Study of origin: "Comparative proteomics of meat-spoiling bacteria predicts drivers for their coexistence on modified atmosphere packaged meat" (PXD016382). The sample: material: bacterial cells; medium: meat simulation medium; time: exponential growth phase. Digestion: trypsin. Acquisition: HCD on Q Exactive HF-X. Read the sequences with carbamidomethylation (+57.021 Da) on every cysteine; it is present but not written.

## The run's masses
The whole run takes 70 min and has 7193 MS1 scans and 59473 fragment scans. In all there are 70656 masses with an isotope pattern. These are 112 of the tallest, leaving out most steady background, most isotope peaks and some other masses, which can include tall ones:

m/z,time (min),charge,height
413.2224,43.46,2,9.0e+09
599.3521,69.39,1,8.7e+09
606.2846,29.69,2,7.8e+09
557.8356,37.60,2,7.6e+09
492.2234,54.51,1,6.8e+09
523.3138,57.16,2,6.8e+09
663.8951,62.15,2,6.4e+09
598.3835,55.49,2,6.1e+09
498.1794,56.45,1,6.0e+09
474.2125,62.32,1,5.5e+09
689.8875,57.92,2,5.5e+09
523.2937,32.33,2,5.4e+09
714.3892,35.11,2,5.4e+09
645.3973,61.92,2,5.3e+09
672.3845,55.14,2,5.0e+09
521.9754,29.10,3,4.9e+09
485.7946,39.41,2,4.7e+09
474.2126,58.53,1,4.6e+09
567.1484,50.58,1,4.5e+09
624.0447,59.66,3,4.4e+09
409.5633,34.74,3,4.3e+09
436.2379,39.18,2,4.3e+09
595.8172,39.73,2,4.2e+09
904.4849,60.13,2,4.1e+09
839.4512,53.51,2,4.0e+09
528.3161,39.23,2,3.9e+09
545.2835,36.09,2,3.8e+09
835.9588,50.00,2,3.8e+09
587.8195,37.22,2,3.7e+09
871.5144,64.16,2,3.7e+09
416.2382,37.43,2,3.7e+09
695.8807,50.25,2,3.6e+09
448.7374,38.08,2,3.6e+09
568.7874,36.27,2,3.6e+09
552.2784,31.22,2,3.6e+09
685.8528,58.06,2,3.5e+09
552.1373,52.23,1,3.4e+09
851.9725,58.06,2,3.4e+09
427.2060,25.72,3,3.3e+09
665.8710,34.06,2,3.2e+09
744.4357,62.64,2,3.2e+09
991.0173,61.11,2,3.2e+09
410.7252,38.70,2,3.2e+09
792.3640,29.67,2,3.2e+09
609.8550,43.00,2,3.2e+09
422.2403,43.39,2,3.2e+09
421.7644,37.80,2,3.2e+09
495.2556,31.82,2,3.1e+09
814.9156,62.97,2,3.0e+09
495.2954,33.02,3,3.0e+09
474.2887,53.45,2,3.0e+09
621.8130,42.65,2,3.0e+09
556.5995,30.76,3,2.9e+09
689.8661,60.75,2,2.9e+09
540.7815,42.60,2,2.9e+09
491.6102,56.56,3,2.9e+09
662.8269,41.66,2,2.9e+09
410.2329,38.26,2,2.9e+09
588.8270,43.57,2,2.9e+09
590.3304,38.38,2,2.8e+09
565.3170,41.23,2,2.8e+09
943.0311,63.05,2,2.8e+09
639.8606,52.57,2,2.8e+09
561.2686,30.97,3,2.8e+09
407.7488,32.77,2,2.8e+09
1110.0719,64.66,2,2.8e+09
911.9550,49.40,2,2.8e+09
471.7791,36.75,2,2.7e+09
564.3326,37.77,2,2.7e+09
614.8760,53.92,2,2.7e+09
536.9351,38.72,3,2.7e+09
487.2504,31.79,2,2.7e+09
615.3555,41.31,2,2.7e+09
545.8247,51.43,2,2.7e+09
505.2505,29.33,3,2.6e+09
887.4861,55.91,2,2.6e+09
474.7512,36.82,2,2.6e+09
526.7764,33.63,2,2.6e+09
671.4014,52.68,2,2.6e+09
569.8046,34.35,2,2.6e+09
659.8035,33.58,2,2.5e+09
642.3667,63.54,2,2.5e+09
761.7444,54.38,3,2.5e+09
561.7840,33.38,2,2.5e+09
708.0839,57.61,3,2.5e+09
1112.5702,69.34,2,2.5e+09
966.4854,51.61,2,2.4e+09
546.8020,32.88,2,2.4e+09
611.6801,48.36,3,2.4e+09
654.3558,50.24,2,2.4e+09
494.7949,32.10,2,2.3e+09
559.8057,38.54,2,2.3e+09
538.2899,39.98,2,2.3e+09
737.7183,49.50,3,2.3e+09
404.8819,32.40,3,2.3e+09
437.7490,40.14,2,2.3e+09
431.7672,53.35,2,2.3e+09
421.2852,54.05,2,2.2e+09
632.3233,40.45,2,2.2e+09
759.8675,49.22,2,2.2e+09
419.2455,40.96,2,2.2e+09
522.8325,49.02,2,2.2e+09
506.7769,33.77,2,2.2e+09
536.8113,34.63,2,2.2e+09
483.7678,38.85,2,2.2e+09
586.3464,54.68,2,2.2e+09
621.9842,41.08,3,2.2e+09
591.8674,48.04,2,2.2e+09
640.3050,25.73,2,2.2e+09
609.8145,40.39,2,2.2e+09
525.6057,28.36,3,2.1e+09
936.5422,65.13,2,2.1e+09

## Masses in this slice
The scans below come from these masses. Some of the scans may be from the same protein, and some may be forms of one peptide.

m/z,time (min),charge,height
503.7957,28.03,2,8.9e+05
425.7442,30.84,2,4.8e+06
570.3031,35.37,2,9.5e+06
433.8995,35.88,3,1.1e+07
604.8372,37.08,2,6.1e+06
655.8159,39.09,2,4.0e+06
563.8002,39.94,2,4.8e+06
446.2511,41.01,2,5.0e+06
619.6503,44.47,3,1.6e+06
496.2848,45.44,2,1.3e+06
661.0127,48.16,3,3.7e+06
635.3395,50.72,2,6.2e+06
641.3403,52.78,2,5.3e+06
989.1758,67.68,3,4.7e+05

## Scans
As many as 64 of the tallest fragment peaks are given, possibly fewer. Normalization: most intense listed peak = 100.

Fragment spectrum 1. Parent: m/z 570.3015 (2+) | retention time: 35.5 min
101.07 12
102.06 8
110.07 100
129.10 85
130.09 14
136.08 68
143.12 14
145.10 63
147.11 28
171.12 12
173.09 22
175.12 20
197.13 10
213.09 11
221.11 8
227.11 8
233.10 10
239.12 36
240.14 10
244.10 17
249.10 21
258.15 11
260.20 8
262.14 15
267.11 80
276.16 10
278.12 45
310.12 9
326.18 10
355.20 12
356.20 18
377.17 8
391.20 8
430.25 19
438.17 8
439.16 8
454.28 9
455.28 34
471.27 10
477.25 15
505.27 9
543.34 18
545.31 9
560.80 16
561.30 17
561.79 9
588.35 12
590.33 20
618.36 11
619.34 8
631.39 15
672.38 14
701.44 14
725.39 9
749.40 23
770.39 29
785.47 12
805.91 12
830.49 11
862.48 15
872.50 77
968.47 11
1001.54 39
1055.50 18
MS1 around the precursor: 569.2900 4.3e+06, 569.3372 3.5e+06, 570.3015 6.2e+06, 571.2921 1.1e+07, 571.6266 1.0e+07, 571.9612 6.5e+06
Assignment: YNIMLKDDK
ID confidence: 99%
Lower-ranked matches: none
From: UvrABC system protein C (uvrC, A0A2R8A1T7)
Marked peaks: 147.11 [y1], 262.14 [y2], 377.17 [y3], 505.27 [y4], 618.36 [y5], 749.40 [y6], 862.48 [y7], 278.12 [b2], 391.20 [b3], 129.10 [y1-H2O], 130.09 [y1-NH3], 561.30 [precursor-H2O 2+], 561.79 [precursor-NH3 2+], 136.08 [imm(Y)]
Probable second peptide in the scan: HESLELPASR/2 at m/z 569.80, with 175.12 [y1], 267.11 [b2], 430.25 [y4], 543.34 [y5], 672.38 [y6], 785.47 [y7], 872.50 [y8], 1001.54 [y9]

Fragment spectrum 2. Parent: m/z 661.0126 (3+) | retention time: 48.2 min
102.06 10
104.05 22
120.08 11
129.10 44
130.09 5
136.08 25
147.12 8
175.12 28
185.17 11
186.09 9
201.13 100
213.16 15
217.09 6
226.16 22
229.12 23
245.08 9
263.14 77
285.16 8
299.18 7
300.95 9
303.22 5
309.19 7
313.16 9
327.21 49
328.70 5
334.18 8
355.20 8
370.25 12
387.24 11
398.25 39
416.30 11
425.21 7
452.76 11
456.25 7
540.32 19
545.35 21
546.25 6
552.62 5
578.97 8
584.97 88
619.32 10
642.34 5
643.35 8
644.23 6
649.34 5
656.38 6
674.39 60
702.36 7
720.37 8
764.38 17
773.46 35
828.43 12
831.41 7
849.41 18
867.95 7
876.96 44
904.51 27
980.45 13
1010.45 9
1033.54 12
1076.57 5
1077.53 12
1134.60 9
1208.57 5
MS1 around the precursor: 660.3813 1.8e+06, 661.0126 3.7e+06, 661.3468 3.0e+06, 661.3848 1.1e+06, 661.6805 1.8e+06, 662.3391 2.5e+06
Assignment: DIPKETYTEMVEEIKR
ID confidence: 99%
Lower-ranked matches: none
From: UvrABC system protein C (uvrC, A0A2R8A1T7)
Marked peaks: 175.12 [y1], 303.22 [y2], 416.30 [y3], 545.35 [y4], 674.39 [y5], 773.46 [y6], 387.24 [y6 2+], 904.51 [y7], 452.76 [y7 2+], 1033.54 [y8], 1134.60 [y9], 649.34 [y10 2+], 764.38 [y12 2+], 828.43 [y13 2+], 552.62 [y13 3+], 876.96 [y14 2+], 584.97 [y14 3+], 229.12 [b2], 1077.53 [b9], 1208.57 [b10], 656.38 [y5-H2O], 328.70 [y5-H2O 2+], 867.95 [y14-H2O 2+], 201.13 [a2], 226.16 [internal PK], 355.20 [internal PKE], 456.25 [internal PKET], 619.32 [internal PKETY], 720.37 [internal PKETYT], 102.06 [imm(E)], 104.05 [imm(M)], 136.08 [imm(Y)]

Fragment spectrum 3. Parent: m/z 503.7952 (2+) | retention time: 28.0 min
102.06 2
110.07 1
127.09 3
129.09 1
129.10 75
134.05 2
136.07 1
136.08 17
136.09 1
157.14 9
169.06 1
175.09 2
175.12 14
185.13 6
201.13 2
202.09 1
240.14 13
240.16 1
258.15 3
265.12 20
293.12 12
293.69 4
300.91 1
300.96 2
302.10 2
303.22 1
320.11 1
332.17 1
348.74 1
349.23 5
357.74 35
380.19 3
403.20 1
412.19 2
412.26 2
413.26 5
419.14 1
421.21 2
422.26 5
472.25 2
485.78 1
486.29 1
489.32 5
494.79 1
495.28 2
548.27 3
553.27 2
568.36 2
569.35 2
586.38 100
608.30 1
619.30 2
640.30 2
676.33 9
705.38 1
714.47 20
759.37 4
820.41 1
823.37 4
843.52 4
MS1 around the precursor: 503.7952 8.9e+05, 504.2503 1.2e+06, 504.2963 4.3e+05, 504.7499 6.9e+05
Assignment: YEKPSVKR
ID confidence: 99%
Lower-ranked matches: none
From: Small ribosomal subunit protein bS21 (rpsU, A0A2R8A0P5)
Marked peaks: 175.12 [y1], 303.22 [y2], 489.32 [y4], 586.38 [y5], 293.69 [y5 2+], 714.47 [y6], 357.74 [y6 2+], 843.52 [y7], 422.26 [y7 2+], 293.12 [b2], 421.21 [b3], 568.36 [y5-H2O], 569.35 [y5-NH3], 348.74 [y6-H2O 2+], 349.23 [y6-NH3 2+], 413.26 [y7-H2O 2+], 403.20 [b3-H2O], 265.12 [a2], 494.79 [precursor-H2O 2+], 495.28 [precursor-NH3 2+], 240.14 [internal EK-H2O], 258.15 [internal EK], 412.26 [internal KPSV], 102.06 [imm(E)], 136.08 [imm(Y)]

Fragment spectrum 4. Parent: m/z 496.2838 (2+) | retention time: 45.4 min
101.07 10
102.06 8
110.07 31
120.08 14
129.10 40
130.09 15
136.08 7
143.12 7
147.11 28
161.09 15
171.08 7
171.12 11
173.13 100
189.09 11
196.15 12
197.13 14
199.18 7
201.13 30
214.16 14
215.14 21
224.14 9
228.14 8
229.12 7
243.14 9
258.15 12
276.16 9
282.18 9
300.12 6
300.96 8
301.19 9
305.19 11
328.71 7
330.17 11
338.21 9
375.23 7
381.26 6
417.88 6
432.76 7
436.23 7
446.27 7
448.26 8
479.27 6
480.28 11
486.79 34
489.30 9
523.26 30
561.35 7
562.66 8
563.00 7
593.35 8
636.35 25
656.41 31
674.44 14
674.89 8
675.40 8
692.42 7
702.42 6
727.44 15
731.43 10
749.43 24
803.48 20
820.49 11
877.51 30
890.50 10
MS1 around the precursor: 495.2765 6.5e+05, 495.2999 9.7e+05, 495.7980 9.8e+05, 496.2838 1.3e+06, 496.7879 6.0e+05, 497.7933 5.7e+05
Assignment: TSELLFGPK
ID confidence: 99%
Lower-ranked matches: none
From: UvrABC system protein C (uvrC, A0A2R8A1T7)
Marked peaks: 147.11 [y1], 301.19 [y3], 448.26 [y4], 561.35 [y5], 674.44 [y6], 803.48 [y7], 890.50 [y8], 189.09 [b2], 129.10 [y1-H2O], 130.09 [y1-NH3], 171.08 [b2-H2O], 300.12 [b3-H2O], 161.09 [a2], 102.06 [imm(E)], 120.08 [imm(F)]
Probable second peptide in the scan: QLLLSMSAK/2 at m/z 495.79, with 305.19 [y3], 436.23 [y4], 523.26 [y5], 636.35 [y6], 749.43 [y7]

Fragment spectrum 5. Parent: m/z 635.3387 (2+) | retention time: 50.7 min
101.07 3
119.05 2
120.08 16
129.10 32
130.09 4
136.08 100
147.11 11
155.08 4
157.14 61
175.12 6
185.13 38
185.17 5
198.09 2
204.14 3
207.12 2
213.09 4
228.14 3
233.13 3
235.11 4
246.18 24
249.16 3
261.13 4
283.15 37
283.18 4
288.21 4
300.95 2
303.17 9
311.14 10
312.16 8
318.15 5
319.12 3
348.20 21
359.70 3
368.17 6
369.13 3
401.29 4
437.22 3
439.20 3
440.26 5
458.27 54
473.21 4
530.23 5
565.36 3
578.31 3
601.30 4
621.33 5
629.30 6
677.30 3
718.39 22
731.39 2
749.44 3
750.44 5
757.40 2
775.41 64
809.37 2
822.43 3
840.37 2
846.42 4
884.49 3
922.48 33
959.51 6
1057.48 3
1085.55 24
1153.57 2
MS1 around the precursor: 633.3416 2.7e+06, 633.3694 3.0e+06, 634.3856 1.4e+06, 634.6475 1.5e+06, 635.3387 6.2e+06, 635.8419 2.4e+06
Assignment: AIYFGPYPDVK
ID confidence: 99%
Lower-ranked matches: none
From: UvrABC system protein C (uvrC, A0A2R8A1T7)
Marked peaks: 147.11 [y1], 246.18 [y2], 458.27 [y4], 621.33 [y5], 718.39 [y6], 359.70 [y6 2+], 775.41 [y7], 922.48 [y8], 1085.55 [y9], 185.13 [b2], 348.20 [b3], 129.10 [y1-H2O], 130.09 [y1-NH3], 440.26 [y4-H2O], 757.40 [y7-H2O], 157.14 [a2], 155.08 [internal GP], 213.09 [internal PD], 233.13 [internal PY-CO], 261.13 [internal PY], 283.15 [internal YF-CO], 311.14 [internal YF], 312.16 [internal PDV], 318.15 [internal GPY], 368.17 [internal YFG], 473.21 [internal PYPD], 120.08 [imm(F)], 136.08 [imm(Y)]

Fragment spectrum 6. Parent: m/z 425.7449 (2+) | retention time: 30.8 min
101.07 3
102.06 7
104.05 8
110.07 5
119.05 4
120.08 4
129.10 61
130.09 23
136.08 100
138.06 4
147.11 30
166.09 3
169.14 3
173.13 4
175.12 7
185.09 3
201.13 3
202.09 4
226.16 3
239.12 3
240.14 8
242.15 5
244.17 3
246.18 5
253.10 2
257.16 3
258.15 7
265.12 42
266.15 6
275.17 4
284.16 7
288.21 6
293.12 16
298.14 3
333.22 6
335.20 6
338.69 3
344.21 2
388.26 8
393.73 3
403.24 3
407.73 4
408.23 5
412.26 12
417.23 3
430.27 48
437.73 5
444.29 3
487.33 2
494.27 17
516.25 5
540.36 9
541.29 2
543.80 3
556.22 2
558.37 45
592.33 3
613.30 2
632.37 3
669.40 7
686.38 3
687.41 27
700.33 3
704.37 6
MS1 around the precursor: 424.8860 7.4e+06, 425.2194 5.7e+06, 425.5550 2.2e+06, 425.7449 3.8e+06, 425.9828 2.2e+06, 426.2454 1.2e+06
Compared with scan 3, the neutral mass is about 156.10 Da lighter. Shared peaks include scan 3's b2. Moved by the same mass: scan 3's y2 to 147.11 (y1 here), y4 to 333.22 (y3 here), y5 to 430.27 (y4 here), y6 to 558.37 (y5 here), y7 to 687.41 (y6 here).
Assignment: YEKPSVK
ID confidence: 99%
Lower-ranked matches: none
From: Small ribosomal subunit protein bS21 (rpsU, A0A2R8A0P5)
Marked peaks: 147.11 [y1], 246.18 [y2], 333.22 [y3], 430.27 [y4], 558.37 [y5], 687.41 [y6], 344.21 [y6 2+], 293.12 [b2], 704.37 [b6], 129.10 [y1-H2O], 130.09 [y1-NH3], 412.26 [y4-H2O], 540.36 [y5-H2O], 669.40 [y6-H2O], 335.20 [y6-H2O 2+], 265.12 [a2], 417.23 [precursor-NH3 2+], 185.09 [internal PS], 226.16 [internal KP], 240.14 [internal EK-H2O], 258.15 [internal EK], 266.15 [internal PSV-H2O], 284.16 [internal PSV], 102.06 [imm(E)], 136.08 [imm(Y)]

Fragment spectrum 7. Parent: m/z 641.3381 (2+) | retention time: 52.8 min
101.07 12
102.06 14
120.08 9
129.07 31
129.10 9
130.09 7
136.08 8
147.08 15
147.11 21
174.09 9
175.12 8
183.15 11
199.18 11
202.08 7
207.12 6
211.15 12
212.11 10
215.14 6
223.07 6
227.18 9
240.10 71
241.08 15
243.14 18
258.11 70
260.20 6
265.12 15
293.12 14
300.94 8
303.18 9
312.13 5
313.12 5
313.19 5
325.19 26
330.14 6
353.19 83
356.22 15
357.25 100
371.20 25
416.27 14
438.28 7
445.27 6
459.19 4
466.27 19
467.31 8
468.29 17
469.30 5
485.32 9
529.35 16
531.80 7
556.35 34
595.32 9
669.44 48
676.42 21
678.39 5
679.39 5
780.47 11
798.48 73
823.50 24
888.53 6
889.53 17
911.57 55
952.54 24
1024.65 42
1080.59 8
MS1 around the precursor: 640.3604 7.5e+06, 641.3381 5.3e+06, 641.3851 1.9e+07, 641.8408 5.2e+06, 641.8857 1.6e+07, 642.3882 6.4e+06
Assignment: NSQEFFLLQR
ID confidence: 90%
Lower-ranked matches: none
From: UvrABC system protein C (uvrC, A0A2R8A1T7)
Marked peaks: 175.12 [y1], 303.18 [y2], 416.27 [y3], 529.35 [y4], 676.42 [y5], 823.50 [y6], 952.54 [y7], 1080.59 [y8], 202.08 [b2], 330.14 [b3], 459.19 [b4], 531.80 [y8-H2O 2+], 312.13 [b3-H2O], 313.12 [b3-NH3], 174.09 [a2], 101.07 [imm(Q)], 102.06 [imm(E)], 120.08 [imm(F)]
Probable second peptide in the scan: EQLLELAQPLK/2 at m/z 641.39, with 147.11 [y1], 258.11 [b2], 260.20 [y2], 357.25 [y3], 371.20 [b3], 485.32 [y4], 556.35 [y5], 669.44 [y6], 798.48 [y7], 911.57 [y8], 1024.65 [y9]

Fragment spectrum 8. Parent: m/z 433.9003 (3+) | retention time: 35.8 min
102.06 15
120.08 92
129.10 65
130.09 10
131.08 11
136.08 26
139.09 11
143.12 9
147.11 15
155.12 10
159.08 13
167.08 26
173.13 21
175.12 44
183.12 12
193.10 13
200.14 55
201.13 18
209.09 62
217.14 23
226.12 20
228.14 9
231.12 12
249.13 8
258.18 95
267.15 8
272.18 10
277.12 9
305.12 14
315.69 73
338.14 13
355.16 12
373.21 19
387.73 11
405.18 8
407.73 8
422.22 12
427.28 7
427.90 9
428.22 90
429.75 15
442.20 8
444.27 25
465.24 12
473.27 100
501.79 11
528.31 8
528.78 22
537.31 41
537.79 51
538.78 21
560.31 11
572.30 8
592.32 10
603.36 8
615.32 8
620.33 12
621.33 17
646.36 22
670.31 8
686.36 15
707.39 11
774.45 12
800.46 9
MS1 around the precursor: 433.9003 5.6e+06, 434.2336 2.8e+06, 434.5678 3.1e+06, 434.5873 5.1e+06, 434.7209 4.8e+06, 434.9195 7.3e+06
Assignment: KN[Ammonia-loss]ESLDDALRR
ID confidence: 75%
Lower-ranked matches: none
From: Small ribosomal subunit protein bS21 (rpsU, A0A2R8A0P5), if the peptide is right
Marked peaks: 175.12 [y1], 258.18 [y4 2+], 315.69 [y5 2+], 373.21 [y6 2+], 429.75 [y7 2+], 473.27 [y8 2+], 537.79 [y9 2+], 226.12 [b2], 355.16 [b3], 442.20 [b4], 670.31 [b6], 427.28 [y3-NH3], 528.78 [y9-H2O 2+], 209.09 [b2-NH3], 338.14 [b3-NH3], 427.90 [precursor-H2O 3+], 428.22 [precursor-NH3 3+], 173.13 [internal SL-CO], 183.12 [internal SL-H2O], 201.13 [internal SL], 102.06 [imm(E)]

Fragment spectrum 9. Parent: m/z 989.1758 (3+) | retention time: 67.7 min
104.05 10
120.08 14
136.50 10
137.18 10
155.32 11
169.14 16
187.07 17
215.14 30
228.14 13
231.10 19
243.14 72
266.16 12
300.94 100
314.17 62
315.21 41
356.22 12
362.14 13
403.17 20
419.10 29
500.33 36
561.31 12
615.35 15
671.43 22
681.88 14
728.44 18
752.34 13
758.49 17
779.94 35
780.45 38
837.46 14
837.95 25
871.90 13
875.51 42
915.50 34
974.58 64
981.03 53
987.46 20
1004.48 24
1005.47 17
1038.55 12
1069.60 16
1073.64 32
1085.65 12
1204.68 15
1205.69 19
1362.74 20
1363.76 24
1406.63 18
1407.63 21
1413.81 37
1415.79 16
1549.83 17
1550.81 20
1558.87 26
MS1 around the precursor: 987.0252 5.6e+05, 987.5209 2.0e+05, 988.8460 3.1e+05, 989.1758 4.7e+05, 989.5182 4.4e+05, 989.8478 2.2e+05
Assignment: IEAFDN[Deamidated]SNIMGVDPVSAMVVFIDGKPAK
ID confidence: 30%
Lower-ranked matches: IEAFDNSNIMGVDPVSAMVVFIDGKPAK at M+1 (30%); IEAFDNSN[Deamidated]IMGVDPVSAMVVFIDGKPAK (25%)
A deamidated peptide is hard to tell from a heavier isotope of the unmodified one.
From: UvrABC system protein C (uvrC, A0A2R8A1T7)
Marked peaks for the first candidate: 315.21 [y3], 500.33 [y5], 615.35 [y6], 728.44 [y7], 875.51 [y8], 974.58 [y9], 1073.64 [y10], 1204.68 [y11], 1362.74 [y13], 681.88 [y13 2+], 1558.87 [y15], 779.94 [y15 2+], 837.46 [y16 2+], 915.50 [y18 2+], 981.03 [y19 2+], 243.14 [b2], 314.17 [b3], 1005.47 [b9], 1407.63 [b13], 987.46 [b9-H2O], 215.14 [a2], 228.14 [internal NI], 403.17 [internal MGVD], 104.05 [imm(M)], 120.08 [imm(F)], 780.45 [y15 2+ iso1], 1205.69 [y11 iso1]

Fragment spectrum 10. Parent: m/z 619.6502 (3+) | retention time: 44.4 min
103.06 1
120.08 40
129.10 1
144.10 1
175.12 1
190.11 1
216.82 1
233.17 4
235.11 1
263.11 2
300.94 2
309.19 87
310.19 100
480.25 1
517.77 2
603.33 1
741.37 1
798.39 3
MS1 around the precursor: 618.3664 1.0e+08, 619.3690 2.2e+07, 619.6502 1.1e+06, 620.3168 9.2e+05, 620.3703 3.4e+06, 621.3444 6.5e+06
Assignment: FLNGGYEDVKNELTEK at M+1
ID confidence: 60%
Lower-ranked matches: none
From: UvrABC system protein C (uvrC, A0A2R8A1T7), if the peptide is right
Marked peaks: 741.37 [y13 2+], 798.39 [y14 2+], 233.17 [a2], 120.08 [imm(F)]

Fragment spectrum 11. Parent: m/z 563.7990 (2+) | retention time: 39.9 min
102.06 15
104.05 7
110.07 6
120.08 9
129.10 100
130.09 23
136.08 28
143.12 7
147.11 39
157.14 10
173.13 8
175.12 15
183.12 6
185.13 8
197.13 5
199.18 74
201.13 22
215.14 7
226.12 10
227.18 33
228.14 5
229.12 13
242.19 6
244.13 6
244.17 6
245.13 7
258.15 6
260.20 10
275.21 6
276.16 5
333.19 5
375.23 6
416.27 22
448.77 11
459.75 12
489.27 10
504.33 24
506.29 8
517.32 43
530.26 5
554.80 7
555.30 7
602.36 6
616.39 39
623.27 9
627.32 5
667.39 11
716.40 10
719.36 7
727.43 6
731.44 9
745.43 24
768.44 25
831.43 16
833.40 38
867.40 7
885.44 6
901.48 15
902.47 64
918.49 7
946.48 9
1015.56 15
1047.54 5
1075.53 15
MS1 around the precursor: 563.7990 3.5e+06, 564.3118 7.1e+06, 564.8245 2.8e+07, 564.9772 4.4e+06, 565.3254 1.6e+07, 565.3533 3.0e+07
Assignment: DDKTYPFIK
ID confidence: 99%
Lower-ranked matches: none
From: UvrABC system protein C (uvrC, A0A2R8A1T7)
Marked peaks: 147.11 [y1], 260.20 [y2], 504.33 [y4], 667.39 [y5], 768.44 [y6], 448.77 [y7 2+], 506.29 [y8 2+], 623.27 [b5], 867.40 [b7], 129.10 [y1-H2O], 130.09 [y1-NH3], 242.19 [y2-H2O], 120.08 [imm(F)], 136.08 [imm(Y)]

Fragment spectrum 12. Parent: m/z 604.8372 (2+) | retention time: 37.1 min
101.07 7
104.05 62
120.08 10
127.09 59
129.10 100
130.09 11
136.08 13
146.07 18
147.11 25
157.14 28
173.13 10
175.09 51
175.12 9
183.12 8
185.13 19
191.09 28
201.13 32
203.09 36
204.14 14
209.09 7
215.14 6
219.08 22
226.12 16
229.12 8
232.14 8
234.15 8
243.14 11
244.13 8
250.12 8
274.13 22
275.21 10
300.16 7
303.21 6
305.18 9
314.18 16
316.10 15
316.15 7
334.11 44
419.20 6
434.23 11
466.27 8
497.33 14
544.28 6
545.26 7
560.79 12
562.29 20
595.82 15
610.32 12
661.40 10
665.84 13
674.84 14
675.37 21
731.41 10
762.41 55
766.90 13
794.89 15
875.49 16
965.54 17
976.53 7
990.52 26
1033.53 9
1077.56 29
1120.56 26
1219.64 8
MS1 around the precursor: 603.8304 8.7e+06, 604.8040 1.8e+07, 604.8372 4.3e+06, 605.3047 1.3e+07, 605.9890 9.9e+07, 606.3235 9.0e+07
Assignment: DKN[Deamidated]GTIIYVGK
ID confidence: 75%
Lower-ranked matches: none
From: UvrABC system protein C (uvrC, A0A2R8A1T7), if the peptide is right
Marked peaks: 147.11 [y1], 204.14 [y2], 303.21 [y3], 466.27 [y4], 965.54 [y9], 244.13 [b2], 129.10 [y1-H2O], 130.09 [y1-NH3], 226.12 [b2-H2O], 136.08 [imm(Y)]

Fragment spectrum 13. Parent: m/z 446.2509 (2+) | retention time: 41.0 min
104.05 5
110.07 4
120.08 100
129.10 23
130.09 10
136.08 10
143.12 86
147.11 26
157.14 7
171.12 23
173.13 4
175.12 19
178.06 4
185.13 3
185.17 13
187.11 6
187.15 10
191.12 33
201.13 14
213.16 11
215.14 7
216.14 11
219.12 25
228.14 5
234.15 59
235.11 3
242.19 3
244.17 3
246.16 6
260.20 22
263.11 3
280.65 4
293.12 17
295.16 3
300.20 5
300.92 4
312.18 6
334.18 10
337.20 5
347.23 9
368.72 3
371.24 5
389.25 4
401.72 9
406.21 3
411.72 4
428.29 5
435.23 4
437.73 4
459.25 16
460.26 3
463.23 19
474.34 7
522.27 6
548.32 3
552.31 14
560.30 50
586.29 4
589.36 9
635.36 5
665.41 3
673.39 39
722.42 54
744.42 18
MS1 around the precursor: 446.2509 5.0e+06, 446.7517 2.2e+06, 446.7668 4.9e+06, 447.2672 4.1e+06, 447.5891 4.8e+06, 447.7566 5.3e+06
Assignment: FAITFHR
ID confidence: 99%
Lower-ranked matches: none
From: UvrABC system protein C (uvrC, A0A2R8A1T7)
Marked peaks: 175.12 [y1], 312.18 [y2], 459.25 [y3], 560.30 [y4], 280.65 [y4 2+], 673.39 [y5], 337.20 [y5 2+], 744.42 [y6], 219.12 [b2], 295.16 [y2-NH3], 191.12 [a2], 110.07 [imm(H)], 120.08 [imm(F)]

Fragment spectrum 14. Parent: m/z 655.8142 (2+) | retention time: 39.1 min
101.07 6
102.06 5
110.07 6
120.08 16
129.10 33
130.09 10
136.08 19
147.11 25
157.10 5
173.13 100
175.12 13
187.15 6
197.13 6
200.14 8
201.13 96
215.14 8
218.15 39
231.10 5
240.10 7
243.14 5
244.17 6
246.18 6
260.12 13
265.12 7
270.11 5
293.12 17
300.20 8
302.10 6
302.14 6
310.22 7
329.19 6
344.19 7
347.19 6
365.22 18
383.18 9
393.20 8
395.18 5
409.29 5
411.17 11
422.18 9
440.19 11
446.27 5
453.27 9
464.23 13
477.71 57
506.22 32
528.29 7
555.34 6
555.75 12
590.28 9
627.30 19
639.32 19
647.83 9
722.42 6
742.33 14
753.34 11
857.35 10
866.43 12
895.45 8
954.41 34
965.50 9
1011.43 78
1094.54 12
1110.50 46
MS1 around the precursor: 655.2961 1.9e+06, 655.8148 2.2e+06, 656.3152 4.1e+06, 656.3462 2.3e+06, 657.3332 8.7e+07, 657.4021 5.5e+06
Assignment: TVVGPDDYASMR
ID confidence: 99%
Lower-ranked matches: none
From: UvrABC system protein C (uvrC, A0A2R8A1T7)
Marked peaks: 175.12 [y1], 393.20 [y3], 464.23 [y4], 627.30 [y5], 742.33 [y6], 857.35 [y7], 954.41 [y8], 477.71 [y8 2+], 1011.43 [y9], 506.22 [y9 2+], 1110.50 [y10], 555.75 [y10 2+], 201.13 [b2], 300.20 [b3], 173.13 [a2], 129.10 [internal VG-CO], 157.10 [internal VG], 270.11 [internal GPD], 136.08 [imm(Y)]

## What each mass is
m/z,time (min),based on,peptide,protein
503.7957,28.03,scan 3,YEKPSVKR,rpsU
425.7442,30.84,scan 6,YEKPSVK,rpsU
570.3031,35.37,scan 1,YNIMLKDDK,uvrC
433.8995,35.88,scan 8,KN[Ammonia-loss]ESLDDALRR (uncertain),"rpsU, if the peptide is right"
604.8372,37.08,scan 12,DKN[Deamidated]GTIIYVGK (uncertain),"uvrC, if the peptide is right"
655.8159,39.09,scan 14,TVVGPDDYASMR,uvrC
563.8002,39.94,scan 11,DDKTYPFIK,uvrC
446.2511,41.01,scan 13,FAITFHR,uvrC
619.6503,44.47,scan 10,FLNGGYEDVKNELTEK at M+1 (uncertain),"uvrC, if the peptide is right"
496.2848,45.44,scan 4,TSELLFGPK,uvrC
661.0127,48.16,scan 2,DIPKETYTEMVEEIKR,uvrC
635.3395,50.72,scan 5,AIYFGPYPDVK,uvrC
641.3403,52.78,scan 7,NSQEFFLLQR,uvrC
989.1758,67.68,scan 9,IEAFDN[Deamidated]SNIMGVDPVSAMVVFIDGKPAK (uncertain),uvrC

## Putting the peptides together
- Scans 1, 2, 4, 5, 7, 9, 11, 13 and 14: 9 peptides of UvrABC system protein C (uvrC, A0A2R8A1T7). These scans cover residues 89-103, 123-133, 174-189, 381-408, 418-429, 487-495, 504-513 and 521-527 of its 592 residues. Scans 10 and 12 may belong here too.
- Scans 3 and 6: 2 peptides of Small ribosomal subunit protein bS21 (rpsU, A0A2R8A0P5). These scans cover residues 38-45 of its 57 residues. Scan 8 may belong here too.